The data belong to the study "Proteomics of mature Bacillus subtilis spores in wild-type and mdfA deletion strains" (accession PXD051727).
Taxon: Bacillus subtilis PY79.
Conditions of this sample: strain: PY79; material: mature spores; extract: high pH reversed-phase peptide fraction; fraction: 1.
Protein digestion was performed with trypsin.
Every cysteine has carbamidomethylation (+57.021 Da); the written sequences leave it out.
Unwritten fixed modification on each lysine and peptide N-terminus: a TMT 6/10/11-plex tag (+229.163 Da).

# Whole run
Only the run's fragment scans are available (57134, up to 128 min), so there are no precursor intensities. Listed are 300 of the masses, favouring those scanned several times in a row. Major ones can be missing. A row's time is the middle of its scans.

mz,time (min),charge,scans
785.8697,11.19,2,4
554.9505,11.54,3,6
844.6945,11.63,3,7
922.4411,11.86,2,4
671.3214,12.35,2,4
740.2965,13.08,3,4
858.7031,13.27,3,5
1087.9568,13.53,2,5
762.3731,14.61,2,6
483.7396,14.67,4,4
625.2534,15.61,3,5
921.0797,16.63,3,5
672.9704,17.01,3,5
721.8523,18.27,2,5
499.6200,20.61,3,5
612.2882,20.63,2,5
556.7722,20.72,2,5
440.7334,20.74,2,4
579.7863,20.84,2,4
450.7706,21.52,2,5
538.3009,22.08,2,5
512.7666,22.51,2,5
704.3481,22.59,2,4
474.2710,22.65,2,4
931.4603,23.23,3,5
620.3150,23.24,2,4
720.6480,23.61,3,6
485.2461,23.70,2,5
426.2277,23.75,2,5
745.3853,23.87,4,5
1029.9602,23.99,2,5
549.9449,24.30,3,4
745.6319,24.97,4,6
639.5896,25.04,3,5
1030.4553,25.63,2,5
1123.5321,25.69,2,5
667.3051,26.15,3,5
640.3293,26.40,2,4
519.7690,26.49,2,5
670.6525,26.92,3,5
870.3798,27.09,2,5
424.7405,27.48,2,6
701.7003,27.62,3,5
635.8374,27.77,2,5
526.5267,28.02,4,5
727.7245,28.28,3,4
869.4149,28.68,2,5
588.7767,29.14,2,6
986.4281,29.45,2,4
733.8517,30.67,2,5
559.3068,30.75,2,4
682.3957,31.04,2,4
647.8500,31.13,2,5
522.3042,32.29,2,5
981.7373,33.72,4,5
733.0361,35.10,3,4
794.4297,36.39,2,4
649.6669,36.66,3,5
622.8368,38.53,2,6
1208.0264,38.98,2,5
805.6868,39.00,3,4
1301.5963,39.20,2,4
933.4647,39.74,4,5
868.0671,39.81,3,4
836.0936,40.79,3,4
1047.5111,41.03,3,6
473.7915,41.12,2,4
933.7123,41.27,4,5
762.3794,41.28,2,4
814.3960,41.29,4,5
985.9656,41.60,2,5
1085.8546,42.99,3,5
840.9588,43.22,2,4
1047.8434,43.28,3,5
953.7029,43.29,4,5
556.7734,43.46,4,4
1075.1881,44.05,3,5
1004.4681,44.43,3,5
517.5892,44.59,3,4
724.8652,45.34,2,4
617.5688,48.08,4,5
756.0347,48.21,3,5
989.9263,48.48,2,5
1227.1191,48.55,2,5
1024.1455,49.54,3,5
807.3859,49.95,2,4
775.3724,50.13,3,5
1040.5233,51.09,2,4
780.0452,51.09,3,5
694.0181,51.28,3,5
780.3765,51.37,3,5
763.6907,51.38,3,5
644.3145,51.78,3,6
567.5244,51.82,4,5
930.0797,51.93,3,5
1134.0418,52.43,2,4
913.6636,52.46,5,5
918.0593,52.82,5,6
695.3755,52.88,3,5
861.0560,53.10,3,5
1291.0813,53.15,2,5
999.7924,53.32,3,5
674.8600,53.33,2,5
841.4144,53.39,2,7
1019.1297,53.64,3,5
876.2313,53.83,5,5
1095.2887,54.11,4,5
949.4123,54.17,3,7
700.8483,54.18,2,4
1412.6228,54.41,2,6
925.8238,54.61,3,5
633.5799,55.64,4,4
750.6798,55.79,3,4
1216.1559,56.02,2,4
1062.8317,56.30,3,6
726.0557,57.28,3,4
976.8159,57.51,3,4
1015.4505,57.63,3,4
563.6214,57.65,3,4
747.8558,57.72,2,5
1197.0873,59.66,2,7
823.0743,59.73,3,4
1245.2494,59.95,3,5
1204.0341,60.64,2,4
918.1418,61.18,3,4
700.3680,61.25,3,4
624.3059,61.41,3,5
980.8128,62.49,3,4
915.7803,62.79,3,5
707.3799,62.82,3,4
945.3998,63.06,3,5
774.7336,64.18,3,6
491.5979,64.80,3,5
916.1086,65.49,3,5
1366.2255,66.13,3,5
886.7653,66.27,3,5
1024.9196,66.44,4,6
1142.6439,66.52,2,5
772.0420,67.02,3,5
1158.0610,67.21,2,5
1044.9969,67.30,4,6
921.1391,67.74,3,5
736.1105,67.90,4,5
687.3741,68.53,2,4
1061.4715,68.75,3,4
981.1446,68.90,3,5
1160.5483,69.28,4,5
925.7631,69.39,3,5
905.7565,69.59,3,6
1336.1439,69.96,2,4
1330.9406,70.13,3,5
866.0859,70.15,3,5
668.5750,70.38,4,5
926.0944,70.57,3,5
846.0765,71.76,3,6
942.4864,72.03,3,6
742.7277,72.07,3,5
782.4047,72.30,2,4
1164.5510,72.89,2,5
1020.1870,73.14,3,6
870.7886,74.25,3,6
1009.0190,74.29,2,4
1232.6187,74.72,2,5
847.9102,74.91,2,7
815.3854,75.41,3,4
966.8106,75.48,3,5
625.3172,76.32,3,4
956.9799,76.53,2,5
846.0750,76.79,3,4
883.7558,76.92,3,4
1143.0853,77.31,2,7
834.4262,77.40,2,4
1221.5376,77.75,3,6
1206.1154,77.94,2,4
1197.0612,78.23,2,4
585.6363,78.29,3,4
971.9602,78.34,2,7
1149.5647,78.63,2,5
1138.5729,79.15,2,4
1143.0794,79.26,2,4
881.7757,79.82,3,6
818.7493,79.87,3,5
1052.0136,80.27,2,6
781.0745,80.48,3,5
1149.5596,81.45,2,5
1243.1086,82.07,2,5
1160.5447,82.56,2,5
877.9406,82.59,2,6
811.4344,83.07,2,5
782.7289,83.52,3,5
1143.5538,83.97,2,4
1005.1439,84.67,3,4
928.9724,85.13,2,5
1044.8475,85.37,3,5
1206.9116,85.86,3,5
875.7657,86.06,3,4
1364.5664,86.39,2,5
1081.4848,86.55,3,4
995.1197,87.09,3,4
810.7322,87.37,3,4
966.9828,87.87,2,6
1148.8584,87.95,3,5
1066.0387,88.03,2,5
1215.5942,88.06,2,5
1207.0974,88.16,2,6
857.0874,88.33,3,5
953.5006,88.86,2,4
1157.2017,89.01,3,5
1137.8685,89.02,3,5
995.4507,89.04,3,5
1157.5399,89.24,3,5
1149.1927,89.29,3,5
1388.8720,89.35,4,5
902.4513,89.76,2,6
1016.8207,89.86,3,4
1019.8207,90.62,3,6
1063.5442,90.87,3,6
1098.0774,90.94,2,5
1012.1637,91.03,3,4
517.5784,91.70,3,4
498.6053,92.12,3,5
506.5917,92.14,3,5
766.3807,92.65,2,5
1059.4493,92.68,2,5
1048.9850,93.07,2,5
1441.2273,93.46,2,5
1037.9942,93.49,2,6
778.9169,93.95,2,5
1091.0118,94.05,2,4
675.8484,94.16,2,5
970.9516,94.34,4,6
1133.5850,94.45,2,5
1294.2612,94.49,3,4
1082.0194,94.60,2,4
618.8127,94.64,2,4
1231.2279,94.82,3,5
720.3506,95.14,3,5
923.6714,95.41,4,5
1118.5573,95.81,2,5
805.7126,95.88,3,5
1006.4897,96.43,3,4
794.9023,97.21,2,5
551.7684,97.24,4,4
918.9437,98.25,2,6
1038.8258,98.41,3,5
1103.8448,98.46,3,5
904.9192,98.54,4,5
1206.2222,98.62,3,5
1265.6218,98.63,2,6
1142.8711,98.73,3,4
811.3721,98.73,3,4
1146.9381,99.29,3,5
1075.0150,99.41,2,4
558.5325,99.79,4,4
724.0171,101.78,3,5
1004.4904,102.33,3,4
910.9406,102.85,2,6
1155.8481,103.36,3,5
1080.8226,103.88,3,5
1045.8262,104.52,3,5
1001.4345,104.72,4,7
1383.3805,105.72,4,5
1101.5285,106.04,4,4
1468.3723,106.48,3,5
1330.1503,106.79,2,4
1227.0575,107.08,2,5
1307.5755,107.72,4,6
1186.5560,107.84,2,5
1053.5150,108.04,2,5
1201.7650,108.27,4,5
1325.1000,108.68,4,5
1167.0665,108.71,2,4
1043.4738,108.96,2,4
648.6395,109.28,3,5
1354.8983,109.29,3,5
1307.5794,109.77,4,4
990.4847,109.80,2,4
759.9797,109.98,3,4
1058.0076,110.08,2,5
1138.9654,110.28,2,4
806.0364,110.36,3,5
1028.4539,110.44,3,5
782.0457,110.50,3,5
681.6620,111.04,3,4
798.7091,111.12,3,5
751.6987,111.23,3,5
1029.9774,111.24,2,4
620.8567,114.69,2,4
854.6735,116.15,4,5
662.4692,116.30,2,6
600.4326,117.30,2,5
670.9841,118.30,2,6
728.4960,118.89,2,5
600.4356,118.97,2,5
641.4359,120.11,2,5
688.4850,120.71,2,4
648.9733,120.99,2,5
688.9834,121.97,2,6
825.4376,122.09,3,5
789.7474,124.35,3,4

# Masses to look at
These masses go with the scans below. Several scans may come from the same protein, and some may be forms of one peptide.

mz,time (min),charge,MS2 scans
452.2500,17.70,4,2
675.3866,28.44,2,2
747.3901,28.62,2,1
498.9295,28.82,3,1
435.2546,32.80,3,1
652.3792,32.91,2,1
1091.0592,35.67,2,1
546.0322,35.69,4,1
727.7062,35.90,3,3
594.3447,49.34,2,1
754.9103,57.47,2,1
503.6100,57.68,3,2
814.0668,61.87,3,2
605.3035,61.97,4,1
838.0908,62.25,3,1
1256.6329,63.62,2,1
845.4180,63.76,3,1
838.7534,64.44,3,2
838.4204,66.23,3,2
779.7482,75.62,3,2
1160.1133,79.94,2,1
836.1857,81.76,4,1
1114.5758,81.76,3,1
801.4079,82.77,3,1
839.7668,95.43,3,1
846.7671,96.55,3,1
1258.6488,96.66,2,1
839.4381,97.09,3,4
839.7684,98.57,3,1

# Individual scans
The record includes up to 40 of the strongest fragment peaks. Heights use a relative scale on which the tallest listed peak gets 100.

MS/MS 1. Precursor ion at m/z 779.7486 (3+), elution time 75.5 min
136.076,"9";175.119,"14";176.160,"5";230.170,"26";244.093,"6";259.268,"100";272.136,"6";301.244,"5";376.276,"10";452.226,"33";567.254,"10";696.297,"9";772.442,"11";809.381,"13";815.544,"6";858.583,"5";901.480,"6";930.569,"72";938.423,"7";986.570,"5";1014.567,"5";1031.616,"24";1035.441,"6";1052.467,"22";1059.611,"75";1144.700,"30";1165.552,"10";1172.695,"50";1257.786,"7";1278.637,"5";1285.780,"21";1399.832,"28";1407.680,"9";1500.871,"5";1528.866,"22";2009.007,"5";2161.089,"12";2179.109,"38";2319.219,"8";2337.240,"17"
Rank 1: VKEDELINEIEDYNR
Confidence: high
From: Uncharacterized protein YydD (yydD, Q45598)
Fragment ions:
m/z 1059.611: b5
m/z 930.569: b4
m/z 1172.695: b6
m/z 452.226: y3
m/z 1144.700: a6
m/z 1399.832: b8
m/z 230.170: tag ion
m/z 1031.616: a5
m/z 1528.866: b9
m/z 1052.467: y8
m/z 1285.780: b7
m/z 2337.240: prec
m/z 175.119: y1
m/z 809.381: y6
m/z 1165.552: y9
m/z 567.254: y4
m/z 136.076: imm(Y)
m/z 696.297: y5
m/z 1407.680: y11
m/z 938.423: y7
m/z 1257.786: a7
m/z 815.544: b3
m/z 1035.441: y8-NH3
m/z 272.136: y2-NH3
m/z 244.093: internal-NE
m/z 1278.637: y10
m/z 1500.871: a9
m/z 2009.007: y14
m/z 301.244: a1

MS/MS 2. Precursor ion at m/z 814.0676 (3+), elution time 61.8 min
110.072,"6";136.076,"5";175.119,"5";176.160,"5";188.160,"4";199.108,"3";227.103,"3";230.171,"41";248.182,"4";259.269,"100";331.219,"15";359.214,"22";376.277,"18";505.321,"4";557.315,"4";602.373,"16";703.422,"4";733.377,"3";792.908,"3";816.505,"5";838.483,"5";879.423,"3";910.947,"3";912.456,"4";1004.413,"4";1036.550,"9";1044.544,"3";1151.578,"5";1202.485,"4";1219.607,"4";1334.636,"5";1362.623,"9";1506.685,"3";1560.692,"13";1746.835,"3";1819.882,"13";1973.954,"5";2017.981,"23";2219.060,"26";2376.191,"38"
Rank 1: EPTPEEIAEDM(ox)DLTPEK + a sodium ion in place of a proton (+21.982 Da) (site open)
Confidence: fairly high
From: RNA polymerase sigma factor SigA (sigA, P06224)
Fragment ions:
m/z 230.171: tag ion
m/z 2017.981: y16-CH4SO
m/z 359.214: b1
m/z 376.277: y1
m/z 602.373: y3
m/z 331.219: a1
m/z 1560.692: b12-CH4SO
m/z 1819.882: y14-CH4SO
m/z 1362.623: b10
m/z 1334.636: a10
m/z 816.505: y5
m/z 557.315: b3
m/z 912.456: b6
m/z 505.321: y2
m/z 703.422: y4

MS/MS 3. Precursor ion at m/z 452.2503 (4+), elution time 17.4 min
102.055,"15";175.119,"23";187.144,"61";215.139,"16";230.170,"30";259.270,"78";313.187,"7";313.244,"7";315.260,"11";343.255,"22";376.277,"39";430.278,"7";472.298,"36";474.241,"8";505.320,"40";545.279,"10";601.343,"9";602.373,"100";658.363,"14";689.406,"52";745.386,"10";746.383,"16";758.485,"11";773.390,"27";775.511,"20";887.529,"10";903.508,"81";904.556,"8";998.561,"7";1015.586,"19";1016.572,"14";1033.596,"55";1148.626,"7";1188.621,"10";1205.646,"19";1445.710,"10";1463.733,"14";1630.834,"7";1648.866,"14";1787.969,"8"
Rank 1: IEEGDEESKRR
Confidence: high
From: RNA polymerase sigma factor SigA (sigA, P06224)
Fragment ions:
m/z 1033.596: y6
m/z 472.298: b2
m/z 230.170: tag ion
m/z 773.390: b5
m/z 175.119: y1
m/z 343.255: b1
m/z 775.511: y4
m/z 1205.646: y8
m/z 1015.586: y6-H2O
m/z 102.055: imm(E)
m/z 658.363: b4
m/z 1463.733: y10
m/z 1016.572: y6-NH3
m/z 758.485: y4-NH3
m/z 315.260: a1
m/z 1188.621: y8-NH3
m/z 887.529: y5-NH3
m/z 1445.710: y10-H2O
m/z 601.343: b3
m/z 904.556: y5
m/z 1148.626: y7

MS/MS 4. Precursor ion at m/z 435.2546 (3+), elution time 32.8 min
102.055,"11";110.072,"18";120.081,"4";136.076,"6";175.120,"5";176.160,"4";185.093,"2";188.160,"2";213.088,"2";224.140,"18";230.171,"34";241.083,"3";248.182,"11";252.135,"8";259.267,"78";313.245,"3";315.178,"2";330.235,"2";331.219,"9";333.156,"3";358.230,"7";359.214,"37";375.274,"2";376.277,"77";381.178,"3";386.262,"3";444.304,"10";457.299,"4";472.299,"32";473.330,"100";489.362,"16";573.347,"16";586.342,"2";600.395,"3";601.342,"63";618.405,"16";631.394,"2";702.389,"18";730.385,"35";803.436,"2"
Rank 1: ELEETPK
Confidence: high
From: Small ribosomal subunit protein bS1 homolog (ypfD, P38494)
Fragment ions:
m/z 473.330: y2
m/z 376.277: y1
m/z 601.342: b3
m/z 359.214: b1
m/z 730.385: b4
m/z 230.171: tag ion
m/z 472.299: b2
m/z 702.389: a4
m/z 573.347: a3
m/z 102.055: imm(E)
m/z 444.304: a2
m/z 331.219: a1

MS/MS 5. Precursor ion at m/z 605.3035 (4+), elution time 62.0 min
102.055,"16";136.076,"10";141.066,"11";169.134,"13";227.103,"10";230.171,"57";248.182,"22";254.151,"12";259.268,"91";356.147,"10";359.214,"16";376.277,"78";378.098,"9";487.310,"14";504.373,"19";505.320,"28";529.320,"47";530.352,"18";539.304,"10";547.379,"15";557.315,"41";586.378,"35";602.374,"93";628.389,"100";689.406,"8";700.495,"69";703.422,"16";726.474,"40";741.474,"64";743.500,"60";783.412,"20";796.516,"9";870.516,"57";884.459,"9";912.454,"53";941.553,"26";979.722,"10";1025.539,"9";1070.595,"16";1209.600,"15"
Relative to scan 2, the neutral mass is about 22.00 Da lighter. Recurring here: that scan's b1, b3, b6, y1, y2, y3 and y4.
Rank 1: EPTPEEIAEDM(ox)DLTPEK
Confidence: high
From: RNA polymerase sigma factor SigA (sigA, P06224)
Fragment ions:
m/z 602.374: y3
m/z 376.277: y1
m/z 230.171: tag ion
m/z 912.454: b6
m/z 529.320: a3
m/z 557.315: b3
m/z 505.320: y2
m/z 783.412: b5
m/z 359.214: b1
m/z 102.055: imm(E)
m/z 703.422: y4
m/z 487.310: y2-H2O
m/z 356.147: internal-PEE
m/z 539.304: b3-H2O
m/z 1025.539: b7
m/z 378.098: internal-DM(ox)D
m/z 884.459: a6

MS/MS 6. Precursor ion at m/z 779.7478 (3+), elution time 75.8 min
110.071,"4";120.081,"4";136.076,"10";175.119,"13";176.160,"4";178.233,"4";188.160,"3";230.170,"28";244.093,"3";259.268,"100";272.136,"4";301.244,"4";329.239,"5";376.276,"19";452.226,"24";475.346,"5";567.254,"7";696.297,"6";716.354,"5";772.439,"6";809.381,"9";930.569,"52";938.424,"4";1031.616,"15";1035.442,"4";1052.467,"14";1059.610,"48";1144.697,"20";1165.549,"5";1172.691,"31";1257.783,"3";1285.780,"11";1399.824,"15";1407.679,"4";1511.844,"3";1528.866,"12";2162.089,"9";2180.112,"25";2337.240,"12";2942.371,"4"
Same precursor as scan 1 and at about the same time. Recurring here: scan 1's y3, y4, y5, y6, y7, y8, y9 and y11.
Rank 1: VKEDELINEIEDYNR
Confidence: high
From: Uncharacterized protein YydD (yydD, Q45598)
Fragment ions:
m/z 930.569: b4
m/z 1059.610: b5
m/z 1172.691: b6
m/z 230.170: tag ion
m/z 452.226: y3
m/z 1144.697: a6
m/z 1031.616: a5
m/z 1399.824: b8
m/z 1052.467: y8
m/z 175.119: y1
m/z 2337.240: prec
m/z 1528.866: b9
m/z 1285.780: b7
m/z 136.076: imm(Y)
m/z 809.381: y6
m/z 567.254: y4
m/z 696.297: y5
m/z 1165.549: y9
m/z 329.239: b1
m/z 938.424: y7
m/z 301.244: a1
m/z 272.136: y2-NH3
m/z 1035.442: y8-NH3
m/z 1407.679: y11
m/z 244.093: internal-NE
m/z 1257.783: a7
m/z 1511.844: b9-NH3

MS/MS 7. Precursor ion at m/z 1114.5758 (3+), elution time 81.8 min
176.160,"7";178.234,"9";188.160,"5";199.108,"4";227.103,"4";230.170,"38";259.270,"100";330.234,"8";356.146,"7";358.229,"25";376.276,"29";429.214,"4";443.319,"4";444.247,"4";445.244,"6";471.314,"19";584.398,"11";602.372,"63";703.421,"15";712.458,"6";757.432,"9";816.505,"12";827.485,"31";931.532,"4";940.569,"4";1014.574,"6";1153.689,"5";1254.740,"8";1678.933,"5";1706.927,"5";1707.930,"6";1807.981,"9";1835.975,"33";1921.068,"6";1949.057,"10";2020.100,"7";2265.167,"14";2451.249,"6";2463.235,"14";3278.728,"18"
Relative to scan 5, this peptide measures about 923.52 Da heavier. Shared peaks include scan 5's y1, y3 and y4. Shifted by that mass: that scan's b5 to 1706.927 (b13 here), b6 to 1835.975 (b14 here), b7 to 1949.057 (b15 here).
Rank 1: QLLQDLGREPTPEEIAEDM(ox)DLTPEK
Confidence: high
From: RNA polymerase sigma factor SigA (sigA, P06224)
Fragment ions:
m/z 602.372: y3
m/z 230.170: tag ion
m/z 1835.975: b14
m/z 827.485: b5
m/z 376.276: y1
m/z 358.229: b1
m/z 471.314: b2
m/z 703.421: y4
m/z 816.505: y5
m/z 584.398: b3
m/z 1949.057: b15
m/z 1807.981: a14
m/z 330.234: a1
m/z 2020.100: b16
m/z 356.146: internal-PEE
m/z 712.458: b4
m/z 1707.930: b13 isotope
m/z 1014.574: y7-CH4SO
m/z 2451.249: y20-CH4SO
m/z 1921.068: a15
m/z 1678.933: a13
m/z 1706.927: b13
m/z 1153.689: b8
m/z 940.569: b6
m/z 227.103: internal-EP
m/z 199.108: internal-PT
m/z 931.532: y6
m/z 443.319: a2

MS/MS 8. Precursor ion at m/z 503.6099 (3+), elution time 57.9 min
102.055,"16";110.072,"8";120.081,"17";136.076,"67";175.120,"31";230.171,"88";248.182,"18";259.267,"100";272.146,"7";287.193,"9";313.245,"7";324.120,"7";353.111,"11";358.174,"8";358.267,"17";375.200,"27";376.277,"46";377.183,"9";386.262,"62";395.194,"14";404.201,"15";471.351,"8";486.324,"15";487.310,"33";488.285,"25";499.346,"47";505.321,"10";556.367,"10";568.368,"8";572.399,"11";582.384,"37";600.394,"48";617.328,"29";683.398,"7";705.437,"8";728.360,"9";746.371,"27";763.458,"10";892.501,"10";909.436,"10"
Rank 1: GVLTYEEIAER
Confidence: high
From: RNA polymerase sigma factor SigA (sigA, P06224)
Fragment ions:
m/z 230.171: tag ion
m/z 136.076: imm(Y)
m/z 386.262: b2
m/z 600.394: b4
m/z 499.346: b3
m/z 582.384: b4-H2O
m/z 175.120: y1
m/z 617.328: y5
m/z 746.371: y6
m/z 375.200: y3
m/z 488.285: y4
m/z 358.267: a2
m/z 102.055: imm(E)
m/z 572.399: a4
m/z 892.501: b6
m/z 909.436: y7
m/z 763.458: b5
m/z 728.360: y6-H2O
m/z 287.193: b1
m/z 471.351: a3
m/z 358.174: y3-NH3

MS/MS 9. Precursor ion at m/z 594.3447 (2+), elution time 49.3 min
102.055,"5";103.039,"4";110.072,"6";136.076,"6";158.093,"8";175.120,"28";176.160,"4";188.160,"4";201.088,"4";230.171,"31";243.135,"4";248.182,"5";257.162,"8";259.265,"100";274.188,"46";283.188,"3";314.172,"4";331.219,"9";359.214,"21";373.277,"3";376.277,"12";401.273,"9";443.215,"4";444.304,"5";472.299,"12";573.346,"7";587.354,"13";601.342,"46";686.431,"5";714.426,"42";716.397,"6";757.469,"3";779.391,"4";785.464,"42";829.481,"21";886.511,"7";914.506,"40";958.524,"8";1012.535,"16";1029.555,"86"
Rank 1: EIELAEVR
Confidence: high
From: Uncharacterized protein YydD (yydD, Q45598)
Fragment ions:
m/z 274.188: y2
m/z 601.342: b3
m/z 714.426: b4
m/z 785.464: b5
m/z 914.506: b6
m/z 230.171: tag ion
m/z 175.120: y1
m/z 359.214: b1
m/z 829.481: y7
m/z 587.354: y5
m/z 472.299: b2
m/z 331.219: a1
m/z 257.162: y2-NH3
m/z 158.093: y1-NH3
m/z 886.511: a6
m/z 573.346: a3
m/z 716.397: y6
m/z 686.431: a4
m/z 444.304: a2
m/z 102.055: imm(E)
m/z 201.088: internal-AE
m/z 314.172: internal-ELA
m/z 243.135: internal-IE
m/z 443.215: internal-ELAE
m/z 757.469: a5

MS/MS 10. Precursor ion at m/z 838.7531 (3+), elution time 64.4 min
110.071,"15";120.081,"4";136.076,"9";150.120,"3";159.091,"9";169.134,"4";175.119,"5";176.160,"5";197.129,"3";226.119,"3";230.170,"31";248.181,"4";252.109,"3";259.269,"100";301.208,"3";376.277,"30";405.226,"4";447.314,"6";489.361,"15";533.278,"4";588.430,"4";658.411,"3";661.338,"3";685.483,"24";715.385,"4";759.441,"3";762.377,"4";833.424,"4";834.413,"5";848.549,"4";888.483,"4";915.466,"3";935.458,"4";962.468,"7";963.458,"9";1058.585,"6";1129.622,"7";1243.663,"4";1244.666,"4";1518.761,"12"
Rank 1: TSNETAEWEDGN(deam)TYPVIK at M+1
Confidence: fairly high
Not ruled out: TSN(deam)ETAEWEDGNTYPVIK at M+1, very low
From: Large ribosomal subunit protein bL31B (rpmE2, O34967)
Fragment ions (first sequence):
m/z 230.170: tag ion
m/z 376.277: y1
m/z 685.483: y4
m/z 489.361: y2
m/z 136.076: imm(Y)
m/z 159.091: imm(W)
m/z 962.468: b7
m/z 848.549: y5
m/z 588.430: y3
m/z 833.424: b6
m/z 661.338: b4

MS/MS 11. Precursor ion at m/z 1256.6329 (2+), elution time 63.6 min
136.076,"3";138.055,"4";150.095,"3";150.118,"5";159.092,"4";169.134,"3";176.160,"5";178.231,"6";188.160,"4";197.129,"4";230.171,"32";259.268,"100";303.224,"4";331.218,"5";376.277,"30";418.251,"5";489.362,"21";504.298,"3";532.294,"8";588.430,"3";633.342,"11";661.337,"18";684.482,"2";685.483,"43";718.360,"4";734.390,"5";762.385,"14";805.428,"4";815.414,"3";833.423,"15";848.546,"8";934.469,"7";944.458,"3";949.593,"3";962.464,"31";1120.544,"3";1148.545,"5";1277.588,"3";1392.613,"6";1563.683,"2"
Rank 1: TSNETAEWEDGNTYPVIK
Confidence: high
From: Large ribosomal subunit protein bL31B (rpmE2, O34967)
Fragment ions:
m/z 685.483: y4
m/z 230.171: tag ion
m/z 962.464: b7
m/z 376.277: y1
m/z 489.362: y2
m/z 661.337: b4
m/z 833.423: b6
m/z 762.385: b5
m/z 633.342: a4
m/z 848.546: y5
m/z 532.294: b3
m/z 934.469: a7
m/z 1392.613: b10
m/z 331.218: b1
m/z 734.390: a5
m/z 418.251: b2
m/z 1148.545: b8
m/z 805.428: a6
m/z 197.129: internal-PV
m/z 159.092: imm(W)
m/z 303.224: a1
m/z 1120.544: a8
m/z 169.134: internal-PV-CO
m/z 136.076: imm(Y)
m/z 1277.588: b9
m/z 588.430: y3
m/z 504.298: a3
m/z 815.414: b6-H2O
m/z 949.593: y6
m/z 944.458: b7-H2O
m/z 1563.683: b12

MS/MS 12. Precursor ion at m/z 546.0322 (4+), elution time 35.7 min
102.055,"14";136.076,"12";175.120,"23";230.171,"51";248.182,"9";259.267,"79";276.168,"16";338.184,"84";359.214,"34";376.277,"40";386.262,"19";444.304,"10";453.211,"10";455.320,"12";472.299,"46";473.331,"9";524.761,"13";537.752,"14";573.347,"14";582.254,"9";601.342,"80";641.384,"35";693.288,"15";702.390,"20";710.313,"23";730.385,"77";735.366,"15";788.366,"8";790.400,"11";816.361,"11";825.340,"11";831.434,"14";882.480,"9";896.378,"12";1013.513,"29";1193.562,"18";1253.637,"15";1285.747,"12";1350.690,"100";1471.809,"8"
Against scan 4, this peptide measures about 877.36 Da heavier. The peaks in common include scan 4's b1, b2, b3 and b4. Shifted by that mass: scan 4's y1 to 1253.637 (y8 here), y2 to 1350.690 (y9 here).
Rank 1: ELEETPKADQEDYR
Confidence: high
From: Small ribosomal subunit protein bS1 homolog (ypfD, P38494)
Fragment ions:
m/z 1350.690: y9
m/z 338.184: y2
m/z 601.342: b3
m/z 730.385: b4
m/z 230.171: tag ion
m/z 472.299: b2
m/z 641.384: internal-PKAD
m/z 359.214: b1
m/z 710.313: y5
m/z 175.120: y1
m/z 702.390: a4
m/z 1253.637: y8
m/z 693.288: y5-NH3
m/z 102.055: imm(E)
m/z 831.434: b5
m/z 573.347: a3
m/z 1285.747: b7
m/z 455.320: internal-PK
m/z 136.076: imm(Y)
m/z 896.378: y7
m/z 825.340: y6
m/z 453.211: y3
m/z 444.304: a2
m/z 582.254: y4
m/z 1471.809: b9

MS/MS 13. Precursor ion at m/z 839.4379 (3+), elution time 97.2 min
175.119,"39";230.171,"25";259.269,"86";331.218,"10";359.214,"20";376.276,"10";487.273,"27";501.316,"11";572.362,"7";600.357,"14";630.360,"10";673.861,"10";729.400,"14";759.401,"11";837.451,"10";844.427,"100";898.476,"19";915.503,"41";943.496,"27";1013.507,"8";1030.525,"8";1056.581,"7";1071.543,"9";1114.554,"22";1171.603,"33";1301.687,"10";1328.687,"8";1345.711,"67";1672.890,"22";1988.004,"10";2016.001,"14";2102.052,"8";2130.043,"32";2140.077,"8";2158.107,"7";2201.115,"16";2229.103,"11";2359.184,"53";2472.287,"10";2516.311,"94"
Rank 1: EQLEDVLDTLTDREENVLR
Confidence: high
From: RNA polymerase sigma factor SigA (sigA, P06224)
Fragment ions:
m/z 844.427: b5
m/z 2516.311: prec
m/z 1345.711: y11
m/z 915.503: y7
m/z 175.119: y1
m/z 1171.603: b8
m/z 2130.043: b16
m/z 487.273: b2
m/z 943.496: b6
m/z 230.171: tag ion
m/z 1672.890: y14
m/z 1114.554: y9-NH3
m/z 359.214: b1
m/z 898.476: y7-NH3
m/z 2201.115: a17
m/z 600.357: b3
m/z 729.400: b4
m/z 2016.001: b15
m/z 501.316: y4
m/z 759.401: y6
m/z 2229.103: b17
m/z 630.360: y5
m/z 1988.004: a15
m/z 331.218: a1
m/z 2102.052: a16
m/z 2140.077: y18-H2O
m/z 1030.525: y8
m/z 1328.687: y11-NH3
m/z 1013.507: y8-NH3
m/z 572.362: a3
m/z 1056.581: b7
m/z 2158.107: y18

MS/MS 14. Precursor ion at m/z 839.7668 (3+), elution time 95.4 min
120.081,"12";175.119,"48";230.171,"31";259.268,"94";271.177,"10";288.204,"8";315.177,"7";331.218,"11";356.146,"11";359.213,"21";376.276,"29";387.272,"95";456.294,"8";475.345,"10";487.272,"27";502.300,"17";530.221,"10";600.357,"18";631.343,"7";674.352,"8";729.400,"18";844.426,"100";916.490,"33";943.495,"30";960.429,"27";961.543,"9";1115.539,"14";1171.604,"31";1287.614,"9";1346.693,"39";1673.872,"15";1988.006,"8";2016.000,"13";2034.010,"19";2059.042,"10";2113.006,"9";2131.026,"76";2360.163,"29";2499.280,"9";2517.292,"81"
Relative to scan 13, this peptide measures about 0.99 Da heavier. Recurring here: scan 13's b2, b3, b4, b5, b6, b8, b15 and y1. Moved by the same mass: scan 13's b16 to 2131.026, y4 to 502.300, y5 to 631.343, y7 to 916.490, y11 to 1346.693.
Rank 1: EQLEDVLDTLTDREEN(deam)VLR
Confidence: high
From: RNA polymerase sigma factor SigA (sigA, P06224)
Fragment ions:
m/z 844.426: b5
m/z 387.272: y3
m/z 2517.292: prec
m/z 2131.026: b16
m/z 175.119: y1
m/z 1346.693: y11
m/z 916.490: y7
m/z 230.171: tag ion
m/z 1171.604: b8
m/z 943.495: b6
m/z 487.272: b2
m/z 359.213: b1
m/z 600.357: b3
m/z 729.400: b4
m/z 502.300: y4
m/z 1673.872: y14
m/z 2016.000: b15
m/z 331.218: a1
m/z 271.177: y2-NH3
m/z 530.221: internal-DREE
m/z 2113.006: b16-H2O
m/z 1988.006: a15
m/z 288.204: y2
m/z 631.343: y5

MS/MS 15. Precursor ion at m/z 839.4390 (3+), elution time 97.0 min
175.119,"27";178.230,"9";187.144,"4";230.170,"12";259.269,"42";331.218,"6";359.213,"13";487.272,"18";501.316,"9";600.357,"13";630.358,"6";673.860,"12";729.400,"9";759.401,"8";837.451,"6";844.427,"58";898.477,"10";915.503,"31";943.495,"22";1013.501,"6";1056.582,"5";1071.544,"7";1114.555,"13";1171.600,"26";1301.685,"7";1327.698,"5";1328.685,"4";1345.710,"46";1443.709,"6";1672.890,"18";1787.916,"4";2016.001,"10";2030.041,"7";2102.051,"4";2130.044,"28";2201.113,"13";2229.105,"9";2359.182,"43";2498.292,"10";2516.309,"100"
The same precursor as scan 13 and at about the same time. Shared peaks include scan 13's b17, y1, y4, y5, y6, y7, y11 and y14.
Rank 1: EQLEDVLDTLTDREENVLR
Confidence: high
From: RNA polymerase sigma factor SigA (sigA, P06224)
Fragment ions:
m/z 2516.309: prec
m/z 844.427: b5
m/z 1345.710: y11
m/z 915.503: y7
m/z 2130.044: b16
m/z 175.119: y1
m/z 1171.600: b8
m/z 943.495: b6
m/z 1672.890: y14
m/z 487.272: b2
m/z 359.213: b1
m/z 1114.555: y9-NH3
m/z 600.357: b3
m/z 2201.113: a17
m/z 230.170: tag ion
m/z 2016.001: b15
m/z 898.477: y7-NH3
m/z 729.400: b4
m/z 501.316: y4
m/z 2229.105: b17
m/z 759.401: y6
m/z 2030.041: y17
m/z 1443.709: y12-NH3
m/z 331.218: a1
m/z 630.358: y5
m/z 1013.501: y8-NH3
m/z 1327.698: y11-H2O
m/z 1056.582: b7
m/z 2102.051: a16
m/z 1787.916: y15
m/z 1328.685: y11-NH3

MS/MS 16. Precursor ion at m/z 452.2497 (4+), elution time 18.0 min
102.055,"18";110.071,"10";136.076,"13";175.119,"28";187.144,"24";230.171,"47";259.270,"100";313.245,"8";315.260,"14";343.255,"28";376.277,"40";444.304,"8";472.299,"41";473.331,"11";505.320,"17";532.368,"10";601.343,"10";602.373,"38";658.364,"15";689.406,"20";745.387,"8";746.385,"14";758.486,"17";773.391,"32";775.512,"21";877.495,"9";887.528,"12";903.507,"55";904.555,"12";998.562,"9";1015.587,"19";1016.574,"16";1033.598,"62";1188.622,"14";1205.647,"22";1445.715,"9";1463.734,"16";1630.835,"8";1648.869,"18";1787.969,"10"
The same precursor as scan 3. Recurring here: scan 3's b4, b5, y1, y4, y5, y6, y8 and y10.
Rank 1: IEEGDEESKRR
Confidence: high
From: RNA polymerase sigma factor SigA (sigA, P06224)
Fragment ions:
m/z 1033.598: y6
m/z 230.171: tag ion
m/z 472.299: b2
m/z 773.391: b5
m/z 175.119: y1
m/z 343.255: b1
m/z 1205.647: y8
m/z 775.512: y4
m/z 1015.587: y6-H2O
m/z 102.055: imm(E)
m/z 758.486: y4-NH3
m/z 1016.574: y6-NH3
m/z 1463.734: y10
m/z 658.364: b4
m/z 315.260: a1
m/z 1188.622: y8-NH3
m/z 887.528: y5-NH3
m/z 904.555: y5
m/z 601.343: b3
m/z 1445.715: y10-H2O
m/z 444.304: a2

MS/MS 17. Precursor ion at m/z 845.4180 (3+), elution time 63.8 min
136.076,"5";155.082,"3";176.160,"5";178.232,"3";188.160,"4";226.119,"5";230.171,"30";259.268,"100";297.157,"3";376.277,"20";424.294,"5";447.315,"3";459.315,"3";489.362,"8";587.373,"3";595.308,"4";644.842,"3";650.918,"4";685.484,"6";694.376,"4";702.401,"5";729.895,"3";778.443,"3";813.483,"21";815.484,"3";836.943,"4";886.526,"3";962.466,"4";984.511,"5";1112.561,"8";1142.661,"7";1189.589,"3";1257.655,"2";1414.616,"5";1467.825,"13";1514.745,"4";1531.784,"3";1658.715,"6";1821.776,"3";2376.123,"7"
Rank 1: no peptide assigned

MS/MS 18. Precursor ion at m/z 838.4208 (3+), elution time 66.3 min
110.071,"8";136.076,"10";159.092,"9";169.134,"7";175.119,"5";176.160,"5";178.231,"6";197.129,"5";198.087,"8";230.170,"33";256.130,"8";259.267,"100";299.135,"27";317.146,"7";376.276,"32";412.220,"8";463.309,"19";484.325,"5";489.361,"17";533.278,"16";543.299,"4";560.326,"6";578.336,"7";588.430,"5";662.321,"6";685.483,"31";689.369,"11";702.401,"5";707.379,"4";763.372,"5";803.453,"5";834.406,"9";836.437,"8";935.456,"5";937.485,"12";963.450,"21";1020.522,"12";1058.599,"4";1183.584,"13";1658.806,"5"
Compared with scan 11, the neutral mass is about 0.99 Da heavier. Recurring here: that scan's y1, y2, y3 and y4. Shifted by that mass: scan 11's b3 to 533.278, b4 to 662.321, b5 to 763.372, b6 to 834.406, b7 to 963.450.
Rank 1: TSN(deam)ETAEWEDGNTYPVIK
Confidence: fairly high
From: Large ribosomal subunit protein bL31B (rpmE2, O34967)
Fragment ions:
m/z 230.170: tag ion
m/z 376.276: y1
m/z 685.483: y4
m/z 963.450: b7
m/z 489.361: y2
m/z 533.278: b3
m/z 136.076: imm(Y)
m/z 834.406: b6
m/z 159.092: imm(W)
m/z 662.321: b4
m/z 763.372: b5
m/z 935.456: a7
m/z 588.430: y3

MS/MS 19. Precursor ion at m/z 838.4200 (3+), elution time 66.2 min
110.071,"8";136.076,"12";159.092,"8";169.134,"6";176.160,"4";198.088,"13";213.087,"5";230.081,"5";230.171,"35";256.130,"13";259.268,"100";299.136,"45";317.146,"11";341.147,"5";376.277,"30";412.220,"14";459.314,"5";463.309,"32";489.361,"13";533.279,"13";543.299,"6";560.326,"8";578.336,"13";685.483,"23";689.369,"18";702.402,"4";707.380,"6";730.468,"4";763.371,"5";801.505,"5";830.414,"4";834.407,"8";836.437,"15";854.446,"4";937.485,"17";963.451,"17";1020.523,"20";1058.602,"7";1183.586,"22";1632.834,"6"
The same precursor as scan 18 and at about the same time. The peaks in common include scan 18's b3, b5, b6, b7, y1, y2 and y4.
Rank 1: TSN(deam)ETAEWEDGNTYPVIK
Confidence: fairly high
From: Large ribosomal subunit protein bL31B (rpmE2, O34967)
Fragment ions:
m/z 230.171: tag ion
m/z 376.277: y1
m/z 685.483: y4
m/z 963.451: b7
m/z 489.361: y2
m/z 533.279: b3
m/z 136.076: imm(Y)
m/z 159.092: imm(W)
m/z 834.407: b6
m/z 763.371: b5

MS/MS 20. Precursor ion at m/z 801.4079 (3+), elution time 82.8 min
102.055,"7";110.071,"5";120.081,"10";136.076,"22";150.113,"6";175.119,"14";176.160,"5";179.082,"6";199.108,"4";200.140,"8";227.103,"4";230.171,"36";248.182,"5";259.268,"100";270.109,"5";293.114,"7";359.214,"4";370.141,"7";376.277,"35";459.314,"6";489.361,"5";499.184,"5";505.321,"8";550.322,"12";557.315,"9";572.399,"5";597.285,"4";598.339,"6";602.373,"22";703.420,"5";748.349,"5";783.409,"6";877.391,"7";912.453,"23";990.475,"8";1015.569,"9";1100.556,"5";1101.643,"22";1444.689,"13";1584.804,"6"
Against scan 5, the neutral mass is about 15.98 Da lighter. Shared peaks include scan 5's b1, b3, b5, b6, y1, y2, y3 and y4.
Rank 1: EPTPEEIAEDMDLTPEK
Confidence: high
From: RNA polymerase sigma factor SigA (sigA, P06224)
Fragment ions:
m/z 230.171: tag ion
m/z 376.277: y1
m/z 912.453: b6
m/z 602.373: y3
m/z 557.315: b3
m/z 505.321: y2
m/z 102.055: imm(E)
m/z 783.409: b5
m/z 703.420: y4
m/z 359.214: b1

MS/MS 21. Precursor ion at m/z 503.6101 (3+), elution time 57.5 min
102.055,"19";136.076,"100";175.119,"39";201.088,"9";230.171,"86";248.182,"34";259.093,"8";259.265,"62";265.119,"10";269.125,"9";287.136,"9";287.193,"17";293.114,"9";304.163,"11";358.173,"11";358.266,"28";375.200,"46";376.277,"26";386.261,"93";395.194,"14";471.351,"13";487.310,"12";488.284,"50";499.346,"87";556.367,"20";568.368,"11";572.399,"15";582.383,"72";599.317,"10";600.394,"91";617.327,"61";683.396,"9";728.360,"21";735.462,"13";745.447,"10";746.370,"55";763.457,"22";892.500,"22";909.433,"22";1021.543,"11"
Same precursor as scan 8 and at about the same time. Shared peaks include scan 8's b5, b6, y1, y3, y4, y5, y6 and y7.
Rank 1: GVLTYEEIAER
Confidence: high
From: RNA polymerase sigma factor SigA (sigA, P06224)
Fragment ions:
m/z 136.076: imm(Y)
m/z 386.261: b2
m/z 600.394: b4
m/z 499.346: b3
m/z 230.171: tag ion
m/z 582.383: b4-H2O
m/z 617.327: y5
m/z 746.370: y6
m/z 488.284: y4
m/z 375.200: y3
m/z 175.119: y1
m/z 358.266: a2
m/z 909.433: y7
m/z 763.457: b5
m/z 892.500: b6
m/z 728.360: y6-H2O
m/z 102.055: imm(E)
m/z 287.193: b1
m/z 572.399: a4
m/z 471.351: a3
m/z 735.462: a5
m/z 358.173: y3-NH3
m/z 1021.543: b7
m/z 304.163: y2
m/z 265.119: internal-TY
m/z 599.317: y5-H2O
m/z 745.447: b5-H2O
m/z 287.136: y2-NH3
m/z 293.114: internal-YE
m/z 201.088: internal-AE
m/z 259.093: internal-EE

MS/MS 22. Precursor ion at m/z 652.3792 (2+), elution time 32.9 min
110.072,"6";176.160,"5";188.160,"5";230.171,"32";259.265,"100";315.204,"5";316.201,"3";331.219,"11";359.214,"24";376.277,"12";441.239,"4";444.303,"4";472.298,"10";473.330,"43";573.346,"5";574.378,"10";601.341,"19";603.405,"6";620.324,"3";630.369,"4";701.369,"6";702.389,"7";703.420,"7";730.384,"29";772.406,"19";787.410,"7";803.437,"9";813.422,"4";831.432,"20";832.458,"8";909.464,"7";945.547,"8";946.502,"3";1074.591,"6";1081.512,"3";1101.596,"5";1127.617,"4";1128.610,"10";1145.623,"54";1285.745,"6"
The same neutral mass as scan 4, in a different charge state and at about the same time. The peaks in common include scan 4's b1, b2, b3, b4, y1 and y2.
Rank 1: ELEETPK
Confidence: high
From: Small ribosomal subunit protein bS1 homolog (ypfD, P38494)
Fragment ions:
m/z 473.330: y2
m/z 230.171: tag ion
m/z 730.384: b4
m/z 359.214: b1
m/z 831.432: b5
m/z 601.341: b3
m/z 376.277: y1
m/z 331.219: a1
m/z 472.298: b2
m/z 574.378: y3
m/z 803.437: a5
m/z 945.547: y6
m/z 832.458: y5
m/z 703.420: y4
m/z 702.389: a4
m/z 573.346: a3
m/z 444.303: a2
m/z 813.422: b5-H2O

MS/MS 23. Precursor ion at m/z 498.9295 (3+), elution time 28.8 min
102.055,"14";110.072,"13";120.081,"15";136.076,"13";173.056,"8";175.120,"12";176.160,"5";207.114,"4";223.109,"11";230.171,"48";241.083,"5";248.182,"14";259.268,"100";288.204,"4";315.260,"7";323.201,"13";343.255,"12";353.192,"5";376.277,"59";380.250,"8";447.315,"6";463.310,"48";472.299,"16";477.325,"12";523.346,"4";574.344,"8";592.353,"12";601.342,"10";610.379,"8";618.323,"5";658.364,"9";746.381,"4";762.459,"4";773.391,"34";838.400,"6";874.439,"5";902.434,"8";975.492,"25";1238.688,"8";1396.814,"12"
Rank 1: IEEGDEESK at M+1
Confidence: high
From: RNA polymerase sigma factor SigA (sigA, P06224)
Fragment ions:
m/z 376.277: y1
m/z 463.310: y2
m/z 230.171: tag ion
m/z 773.391: b5
m/z 472.299: b2
m/z 102.055: imm(E)
m/z 592.353: y3
m/z 343.255: b1
m/z 601.342: b3
m/z 658.364: b4
m/z 574.344: y3-H2O
m/z 902.434: b6
m/z 315.260: a1
m/z 874.439: a6

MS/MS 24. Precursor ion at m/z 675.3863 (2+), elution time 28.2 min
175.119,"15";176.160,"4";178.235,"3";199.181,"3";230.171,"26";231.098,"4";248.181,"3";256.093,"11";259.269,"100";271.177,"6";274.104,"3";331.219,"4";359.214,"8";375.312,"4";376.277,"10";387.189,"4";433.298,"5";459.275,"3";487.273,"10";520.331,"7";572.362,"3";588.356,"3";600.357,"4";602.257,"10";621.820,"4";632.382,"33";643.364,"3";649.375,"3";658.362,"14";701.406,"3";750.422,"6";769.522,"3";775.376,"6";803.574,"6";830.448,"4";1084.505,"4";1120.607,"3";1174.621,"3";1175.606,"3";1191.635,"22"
Rank 1: EQLTESGK
Confidence: high
From: RNA polymerase sigma factor SigA (sigA, P06224)
Fragment ions:
m/z 230.171: tag ion
m/z 487.273: b2
m/z 376.277: y1
m/z 359.214: b1
m/z 520.331: y3
m/z 750.422: y5
m/z 433.298: y2
m/z 600.357: b3
m/z 331.219: a1
m/z 830.448: b5
m/z 701.406: b4
m/z 459.275: a2
m/z 649.375: y4
m/z 572.362: a3

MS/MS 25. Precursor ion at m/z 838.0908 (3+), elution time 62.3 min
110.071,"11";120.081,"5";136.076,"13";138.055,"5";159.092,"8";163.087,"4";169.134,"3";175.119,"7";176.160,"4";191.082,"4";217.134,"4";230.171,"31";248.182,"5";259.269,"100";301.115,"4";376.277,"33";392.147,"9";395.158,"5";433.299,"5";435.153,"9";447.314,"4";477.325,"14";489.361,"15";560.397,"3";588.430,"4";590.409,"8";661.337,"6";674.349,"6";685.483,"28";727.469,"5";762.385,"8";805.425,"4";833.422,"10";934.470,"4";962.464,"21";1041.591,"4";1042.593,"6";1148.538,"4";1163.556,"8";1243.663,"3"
The same neutral mass as scan 11, in a different charge state. The peaks in common include scan 11's b5, b6, b7, b8, y1, y2, y3 and y4.
Rank 1: TSNETAEWEDGNTYPVIK
Confidence: high
From: Large ribosomal subunit protein bL31B (rpmE2, O34967)
Fragment ions:
m/z 376.277: y1
m/z 230.171: tag ion
m/z 685.483: y4
m/z 962.464: b7
m/z 489.361: y2
m/z 136.076: imm(Y)
m/z 833.422: b6
m/z 762.385: b5
m/z 159.092: imm(W)
m/z 661.337: b4
m/z 674.349: y10-NH3^2
m/z 934.470: a7
m/z 1148.538: b8
m/z 588.430: y3
m/z 805.425: a6

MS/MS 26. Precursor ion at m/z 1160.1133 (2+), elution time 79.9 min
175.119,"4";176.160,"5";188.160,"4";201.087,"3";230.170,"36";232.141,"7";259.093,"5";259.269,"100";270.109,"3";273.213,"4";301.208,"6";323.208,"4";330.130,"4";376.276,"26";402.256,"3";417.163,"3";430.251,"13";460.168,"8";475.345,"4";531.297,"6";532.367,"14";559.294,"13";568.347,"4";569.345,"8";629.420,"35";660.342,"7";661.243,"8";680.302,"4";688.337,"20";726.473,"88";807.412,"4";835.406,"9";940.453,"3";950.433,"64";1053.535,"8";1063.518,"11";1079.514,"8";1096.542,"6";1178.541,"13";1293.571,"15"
Rank 1: AEEEFDLN(deam)DLSVPPGVK at M+1
Confidence: fairly high
From: RNA polymerase sigma factor SigA (sigA, P06224)
Fragment ions:
m/z 726.473: y5
m/z 950.433: b6
m/z 230.170: tag ion
m/z 629.420: y4
m/z 376.276: y1
m/z 688.337: b4
m/z 1293.571: b9
m/z 532.367: y3
m/z 430.251: b2
m/z 1178.541: b8
m/z 559.294: b3
m/z 1063.518: b7
m/z 835.406: b5
m/z 660.342: a4
m/z 301.208: b1
m/z 531.297: a3
m/z 259.093: internal-EE
m/z 273.213: a1
m/z 475.345: y2
m/z 807.412: a5
m/z 402.256: a2

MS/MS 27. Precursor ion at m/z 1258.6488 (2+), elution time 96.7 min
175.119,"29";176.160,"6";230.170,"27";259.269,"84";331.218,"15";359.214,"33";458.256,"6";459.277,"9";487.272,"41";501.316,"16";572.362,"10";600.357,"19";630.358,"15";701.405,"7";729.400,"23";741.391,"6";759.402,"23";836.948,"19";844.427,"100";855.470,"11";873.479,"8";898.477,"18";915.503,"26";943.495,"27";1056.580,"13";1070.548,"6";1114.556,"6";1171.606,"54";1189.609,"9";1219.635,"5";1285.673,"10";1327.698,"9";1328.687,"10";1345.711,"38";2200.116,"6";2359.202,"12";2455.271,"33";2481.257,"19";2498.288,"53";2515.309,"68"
The same neutral mass as scan 13, in a different charge state. Shared peaks include scan 13's b7, b8, y1, y4, y5, y6, y7 and y11.
Rank 1: EQLEDVLDTLTDREENVLR
Confidence: high
From: RNA polymerase sigma factor SigA (sigA, P06224)
Fragment ions:
m/z 844.427: b5
m/z 1171.606: b8
m/z 487.272: b2
m/z 1345.711: y11
m/z 359.214: b1
m/z 175.119: y1
m/z 230.170: tag ion
m/z 943.495: b6
m/z 915.503: y7
m/z 759.402: y6
m/z 729.400: b4
m/z 836.948: y14^2
m/z 600.357: b3
m/z 898.477: y7-NH3
m/z 501.316: y4
m/z 630.358: y5
m/z 331.218: a1
m/z 1056.580: b7
m/z 572.362: a3
m/z 1328.687: y11-NH3
m/z 459.277: a2
m/z 1327.698: y11-H2O
m/z 701.405: a4
m/z 1114.556: y9-NH3
m/z 1070.548: y18-H2O^2
m/z 741.391: y6-H2O

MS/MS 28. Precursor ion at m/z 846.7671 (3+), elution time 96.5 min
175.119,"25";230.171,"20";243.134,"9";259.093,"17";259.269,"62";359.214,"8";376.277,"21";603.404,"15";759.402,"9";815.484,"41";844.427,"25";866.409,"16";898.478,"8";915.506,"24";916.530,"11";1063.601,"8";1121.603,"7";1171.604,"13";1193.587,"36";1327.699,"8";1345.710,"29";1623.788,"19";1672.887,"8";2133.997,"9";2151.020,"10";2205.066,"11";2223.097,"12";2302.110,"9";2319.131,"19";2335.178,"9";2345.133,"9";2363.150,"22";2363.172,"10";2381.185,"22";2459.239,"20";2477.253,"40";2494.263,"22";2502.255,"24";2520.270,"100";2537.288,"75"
Rank 1: EQLEDVLDTLTDREENVLR and a sodium ion in place of a proton (+21.982 Da), position not fixed by the fragments
Confidence: low
From: RNA polymerase sigma factor SigA (sigA, P06224), if the peptide is right
Fragment ions:
m/z 1193.587: b8
m/z 1345.710: y11
m/z 175.119: y1
m/z 915.506: y7
m/z 230.171: tag ion
m/z 1623.788: b12
m/z 866.409: b5
m/z 759.402: y6
m/z 1327.699: y11-H2O
m/z 1672.887: y14
m/z 898.478: y7-NH3
m/z 359.214: b1

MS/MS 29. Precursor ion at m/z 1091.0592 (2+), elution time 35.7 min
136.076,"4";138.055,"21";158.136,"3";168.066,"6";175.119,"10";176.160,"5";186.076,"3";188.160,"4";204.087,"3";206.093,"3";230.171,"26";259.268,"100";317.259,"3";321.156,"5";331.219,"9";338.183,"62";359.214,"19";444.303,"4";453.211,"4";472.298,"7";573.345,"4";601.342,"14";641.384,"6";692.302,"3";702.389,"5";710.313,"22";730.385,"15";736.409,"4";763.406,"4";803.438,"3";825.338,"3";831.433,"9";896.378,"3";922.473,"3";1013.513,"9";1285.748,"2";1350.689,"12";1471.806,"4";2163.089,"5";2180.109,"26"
The same neutral mass as scan 12, in a different charge state and at about the same time. Shared peaks include that scan's b9, y1, y2, y3, y5, y6, y7 and y9.
Rank 1: ELEETPKADQEDYR
Confidence: high
From: Small ribosomal subunit protein bS1 homolog (ypfD, P38494)
Fragment ions:
m/z 338.183: y2
m/z 230.171: tag ion
m/z 710.313: y5
m/z 359.214: b1
m/z 730.385: b4
m/z 601.342: b3
m/z 1350.689: y9
m/z 175.119: y1
m/z 331.219: a1
m/z 831.433: b5
m/z 472.298: b2
m/z 641.384: internal-PKAD
m/z 321.156: y2-NH3
m/z 702.389: a4
m/z 736.409: b9^2
m/z 444.303: a2
m/z 573.345: a3
m/z 453.211: y3
m/z 136.076: imm(Y)
m/z 1471.806: b9
m/z 896.378: y7
m/z 803.438: a5
m/z 825.338: y6
m/z 692.302: y5-H2O
m/z 922.473: b12^2
m/z 1285.748: b7

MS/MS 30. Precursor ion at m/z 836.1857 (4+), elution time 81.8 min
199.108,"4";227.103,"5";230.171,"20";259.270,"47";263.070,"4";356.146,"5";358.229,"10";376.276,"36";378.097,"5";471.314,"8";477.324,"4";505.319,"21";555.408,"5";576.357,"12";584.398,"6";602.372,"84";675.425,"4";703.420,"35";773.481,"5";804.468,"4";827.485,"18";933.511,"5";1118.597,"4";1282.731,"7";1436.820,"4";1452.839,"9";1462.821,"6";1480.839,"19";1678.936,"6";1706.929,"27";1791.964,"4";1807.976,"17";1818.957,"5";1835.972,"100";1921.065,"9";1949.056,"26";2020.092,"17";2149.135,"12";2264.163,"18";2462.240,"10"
The same neutral mass as scan 7, in a different charge state and at about the same time. The peaks in common include scan 7's b5, b13, b14, b15, b16, y1, y3 and y4.
Rank 1: QLLQDLGREPTPEEIAEDM(ox)DLTPEK
Confidence: high
From: RNA polymerase sigma factor SigA (sigA, P06224)
Fragment ions:
m/z 1835.972: b14
m/z 602.372: y3
m/z 376.276: y1
m/z 703.420: y4
m/z 1706.929: b13
m/z 1949.056: b15
m/z 505.319: y2
m/z 230.171: tag ion
m/z 1480.839: b11
m/z 2264.163: b18
m/z 827.485: b5
m/z 1807.976: a14
m/z 2020.092: b16
m/z 2149.135: b17
m/z 2462.240: b20-CH4SO
m/z 358.229: b1
m/z 1452.839: a11
m/z 1921.065: a15
m/z 471.314: b2
m/z 1282.731: b9
m/z 1462.821: b11-H2O
m/z 1678.936: a13
m/z 584.398: b3
m/z 378.097: internal-DM(ox)D
m/z 227.103: internal-EP
m/z 356.146: internal-PEE
m/z 1818.957: b14-NH3
m/z 199.108: internal-PT
m/z 263.070: internal-DM(ox)
Probable co-eluting peptide: IVLM(ox)ASEEGGTEIEEVAEK, charge 3, m/z 836.77; its peaks: b3 555.408, y3 576.357, y4 675.425, b5 773.481, y5 804.468, y6 933.511, b8 1118.597

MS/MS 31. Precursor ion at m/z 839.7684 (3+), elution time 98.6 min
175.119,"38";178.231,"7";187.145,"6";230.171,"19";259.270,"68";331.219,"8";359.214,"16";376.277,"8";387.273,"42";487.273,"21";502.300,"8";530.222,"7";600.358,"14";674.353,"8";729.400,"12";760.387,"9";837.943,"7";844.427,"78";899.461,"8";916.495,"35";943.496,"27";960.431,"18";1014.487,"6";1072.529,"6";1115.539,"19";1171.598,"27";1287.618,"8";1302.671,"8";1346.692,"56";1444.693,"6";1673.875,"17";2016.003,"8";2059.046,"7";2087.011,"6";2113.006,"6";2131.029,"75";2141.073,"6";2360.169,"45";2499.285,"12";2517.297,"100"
Same precursor as scan 14, but 3 min later. The peaks in common include scan 14's b15, b16, y1, y3, y4, y7, y11 and y14.
Rank 1: EQLEDVLDTLTDREEN(deam)VLR
Confidence: high
From: RNA polymerase sigma factor SigA (sigA, P06224)
Fragment ions:
m/z 2517.297: prec
m/z 844.427: b5
m/z 2131.029: b16
m/z 1346.692: y11
m/z 387.273: y3
m/z 175.119: y1
m/z 916.495: y7
m/z 1171.598: b8
m/z 943.496: b6
m/z 487.273: b2
m/z 230.171: tag ion
m/z 1673.875: y14
m/z 359.214: b1
m/z 600.358: b3
m/z 729.400: b4
m/z 760.387: y6
m/z 899.461: y7-NH3
m/z 331.219: a1
m/z 2016.003: b15
m/z 502.300: y4
m/z 530.222: internal-DREE
m/z 2141.073: y18-H2O
m/z 1014.487: y8-NH3
m/z 1444.693: y12-NH3
m/z 2113.006: b16-H2O

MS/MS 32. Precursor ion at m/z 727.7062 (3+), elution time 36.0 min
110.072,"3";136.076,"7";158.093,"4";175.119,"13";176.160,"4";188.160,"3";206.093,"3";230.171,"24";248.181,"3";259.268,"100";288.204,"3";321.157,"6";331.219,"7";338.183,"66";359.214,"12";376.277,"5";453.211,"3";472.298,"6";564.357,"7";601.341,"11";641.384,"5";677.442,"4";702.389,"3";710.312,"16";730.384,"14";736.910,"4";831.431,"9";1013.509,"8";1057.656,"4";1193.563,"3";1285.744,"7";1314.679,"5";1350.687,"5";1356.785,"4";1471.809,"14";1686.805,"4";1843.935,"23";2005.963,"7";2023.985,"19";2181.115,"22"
Same neutral mass as scan 12, at another charge and at about the same time. Shared peaks include that scan's b5, b7, b9, y1, y2, y3, y5 and y9.
Rank 1: ELEETPKADQEDYR
Confidence: high
From: Small ribosomal subunit protein bS1 homolog (ypfD, P38494)
Fragment ions:
m/z 338.183: y2
m/z 230.171: tag ion
m/z 1843.935: b12
m/z 2181.115: prec
m/z 710.312: y5
m/z 730.384: b4
m/z 1471.809: b9
m/z 175.119: y1
m/z 359.214: b1
m/z 601.341: b3
m/z 831.431: b5
m/z 136.076: imm(Y)
m/z 331.219: a1
m/z 1285.744: b7
m/z 472.298: b2
m/z 321.157: y2-NH3
m/z 1350.687: y9
m/z 641.384: internal-PKAD
m/z 158.093: y1-NH3
m/z 1356.785: b8
m/z 453.211: y3
m/z 702.389: a4

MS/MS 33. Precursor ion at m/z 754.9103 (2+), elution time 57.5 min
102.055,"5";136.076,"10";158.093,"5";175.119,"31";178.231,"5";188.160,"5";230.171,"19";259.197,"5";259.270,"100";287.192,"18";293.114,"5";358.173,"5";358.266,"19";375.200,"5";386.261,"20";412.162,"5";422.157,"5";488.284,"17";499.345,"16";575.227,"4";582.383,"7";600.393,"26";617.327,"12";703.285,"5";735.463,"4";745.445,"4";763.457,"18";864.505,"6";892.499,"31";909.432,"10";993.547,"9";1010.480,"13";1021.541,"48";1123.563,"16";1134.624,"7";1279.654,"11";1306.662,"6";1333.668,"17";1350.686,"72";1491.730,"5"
Same neutral mass as scan 8, at another charge and at about the same time. The peaks in common include that scan's b4, b5, b6, y1, y3, y4, y5 and y7.
Rank 1: GVLTYEEIAER
Confidence: high
From: RNA polymerase sigma factor SigA (sigA, P06224)
Fragment ions:
m/z 1021.541: b7
m/z 892.499: b6
m/z 175.119: y1
m/z 600.393: b4
m/z 386.261: b2
m/z 230.171: tag ion
m/z 358.266: a2
m/z 763.457: b5
m/z 287.192: b1
m/z 488.284: y4
m/z 499.345: b3
m/z 1123.563: y9
m/z 1010.480: y8
m/z 617.327: y5
m/z 136.076: imm(Y)
m/z 909.432: y7
m/z 993.547: a7
m/z 1134.624: b8
m/z 582.383: b4-H2O
m/z 864.505: a6
m/z 422.157: internal-YEE
m/z 375.200: y3
m/z 358.173: y3-NH3
m/z 293.114: internal-YE
m/z 158.093: y1-NH3
m/z 102.055: imm(E)
m/z 259.197: a1
m/z 745.445: b5-H2O
m/z 735.463: a5

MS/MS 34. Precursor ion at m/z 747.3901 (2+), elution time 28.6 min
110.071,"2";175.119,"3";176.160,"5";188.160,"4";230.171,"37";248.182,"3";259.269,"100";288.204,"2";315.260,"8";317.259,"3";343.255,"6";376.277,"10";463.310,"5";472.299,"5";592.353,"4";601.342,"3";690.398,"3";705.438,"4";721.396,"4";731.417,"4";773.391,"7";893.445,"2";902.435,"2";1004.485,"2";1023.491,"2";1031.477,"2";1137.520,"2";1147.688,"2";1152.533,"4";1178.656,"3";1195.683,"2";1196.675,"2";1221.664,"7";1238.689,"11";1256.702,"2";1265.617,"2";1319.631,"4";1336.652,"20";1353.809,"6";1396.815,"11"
Against scan 16, this peptide measures about 312.20 Da lighter. The peaks in common include that scan's b1, b2, b3 and b5. Moved by the same mass: that scan's y4 to 463.310 (y2 here), y5 to 592.353 (y3 here), y6 to 721.396 (y4 here), y8 to 893.445 (y6 here).
Rank 1: IEEGDEESK
Confidence: high
From: RNA polymerase sigma factor SigA (sigA, P06224)
Fragment ions:
m/z 230.171: tag ion
m/z 376.277: y1
m/z 315.260: a1
m/z 773.391: b5
m/z 343.255: b1
m/z 472.299: b2
m/z 463.310: y2
m/z 721.396: y4
m/z 592.353: y3
m/z 601.342: b3
m/z 1031.477: b7
m/z 1004.485: y7-H2O
m/z 902.435: b6
m/z 893.445: y6

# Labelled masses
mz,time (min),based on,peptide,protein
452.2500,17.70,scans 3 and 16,IEEGDEESKRR,sigA
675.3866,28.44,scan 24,EQLTESGK,sigA
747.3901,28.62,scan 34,IEEGDEESK,sigA
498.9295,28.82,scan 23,IEEGDEESK at M+1,sigA
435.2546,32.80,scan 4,ELEETPK,ypfD
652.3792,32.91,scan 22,ELEETPK,ypfD
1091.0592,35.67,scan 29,ELEETPKADQEDYR,ypfD
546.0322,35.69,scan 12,ELEETPKADQEDYR,ypfD
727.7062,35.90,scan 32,ELEETPKADQEDYR,ypfD
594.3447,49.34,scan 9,EIELAEVR,yydD
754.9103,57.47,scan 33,GVLTYEEIAER,sigA
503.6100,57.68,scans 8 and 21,GVLTYEEIAER,sigA
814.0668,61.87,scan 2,"EPTPEEIAEDM(ox)DLTPEK and a sodium ion in place of a proton (+21.982 Da), position not fixed by the fragments",sigA
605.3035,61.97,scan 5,EPTPEEIAEDM(ox)DLTPEK,sigA
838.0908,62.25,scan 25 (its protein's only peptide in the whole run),TSNETAEWEDGNTYPVIK,rpmE2 (rests on one peptide)
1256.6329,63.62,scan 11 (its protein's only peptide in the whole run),TSNETAEWEDGNTYPVIK,rpmE2 (rests on one peptide)
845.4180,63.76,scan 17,not assigned,-
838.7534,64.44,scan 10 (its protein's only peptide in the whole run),TSNETAEWEDGN(deam)TYPVIK at M+1,rpmE2 (rests on one peptide)
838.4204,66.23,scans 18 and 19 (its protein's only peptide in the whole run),TSN(deam)ETAEWEDGNTYPVIK,rpmE2 (rests on one peptide)
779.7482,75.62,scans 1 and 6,VKEDELINEIEDYNR,yydD
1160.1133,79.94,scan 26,AEEEFDLN(deam)DLSVPPGVK at M+1,sigA
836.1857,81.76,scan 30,QLLQDLGREPTPEEIAEDM(ox)DLTPEK,sigA
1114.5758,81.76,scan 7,QLLQDLGREPTPEEIAEDM(ox)DLTPEK,sigA
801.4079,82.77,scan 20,EPTPEEIAEDMDLTPEK,sigA
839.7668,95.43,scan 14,EQLEDVLDTLTDREEN(deam)VLR,sigA
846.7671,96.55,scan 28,"EQLEDVLDTLTDREENVLR, carrying a sodium ion in place of a proton (+21.982 Da) at an undetermined site (only a guess)","sigA, if the peptide is right"
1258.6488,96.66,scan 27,EQLEDVLDTLTDREENVLR,sigA
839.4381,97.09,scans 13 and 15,EQLEDVLDTLTDREENVLR,sigA
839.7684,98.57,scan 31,EQLEDVLDTLTDREEN(deam)VLR,sigA

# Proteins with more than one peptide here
- Scans 1, 6 and 9: 2 peptides of Uncharacterized protein YydD (yydD, Q45598). These scans cover residues 218-232 and 383-390 of its 586 residues.
- Scans 2, 3, 5, 7, 8, 13, 14, 15, 16, 20, 21, 23, 24, 26, 27, 30, 31, 33 and 34: 8 peptides of RNA polymerase sigma factor SigA (sigA, P06224). These scans cover residues 18-25, 28-38, 81-97, 127-137, 228-252 and 301-319 of its 371 residues. Scan 28 may belong here too.
- Scans 4, 12, 22, 29 and 32: 2 peptides of Small ribosomal subunit protein bS1 homolog (ypfD, P38494). These scans cover residues 343-356 of its 382 residues.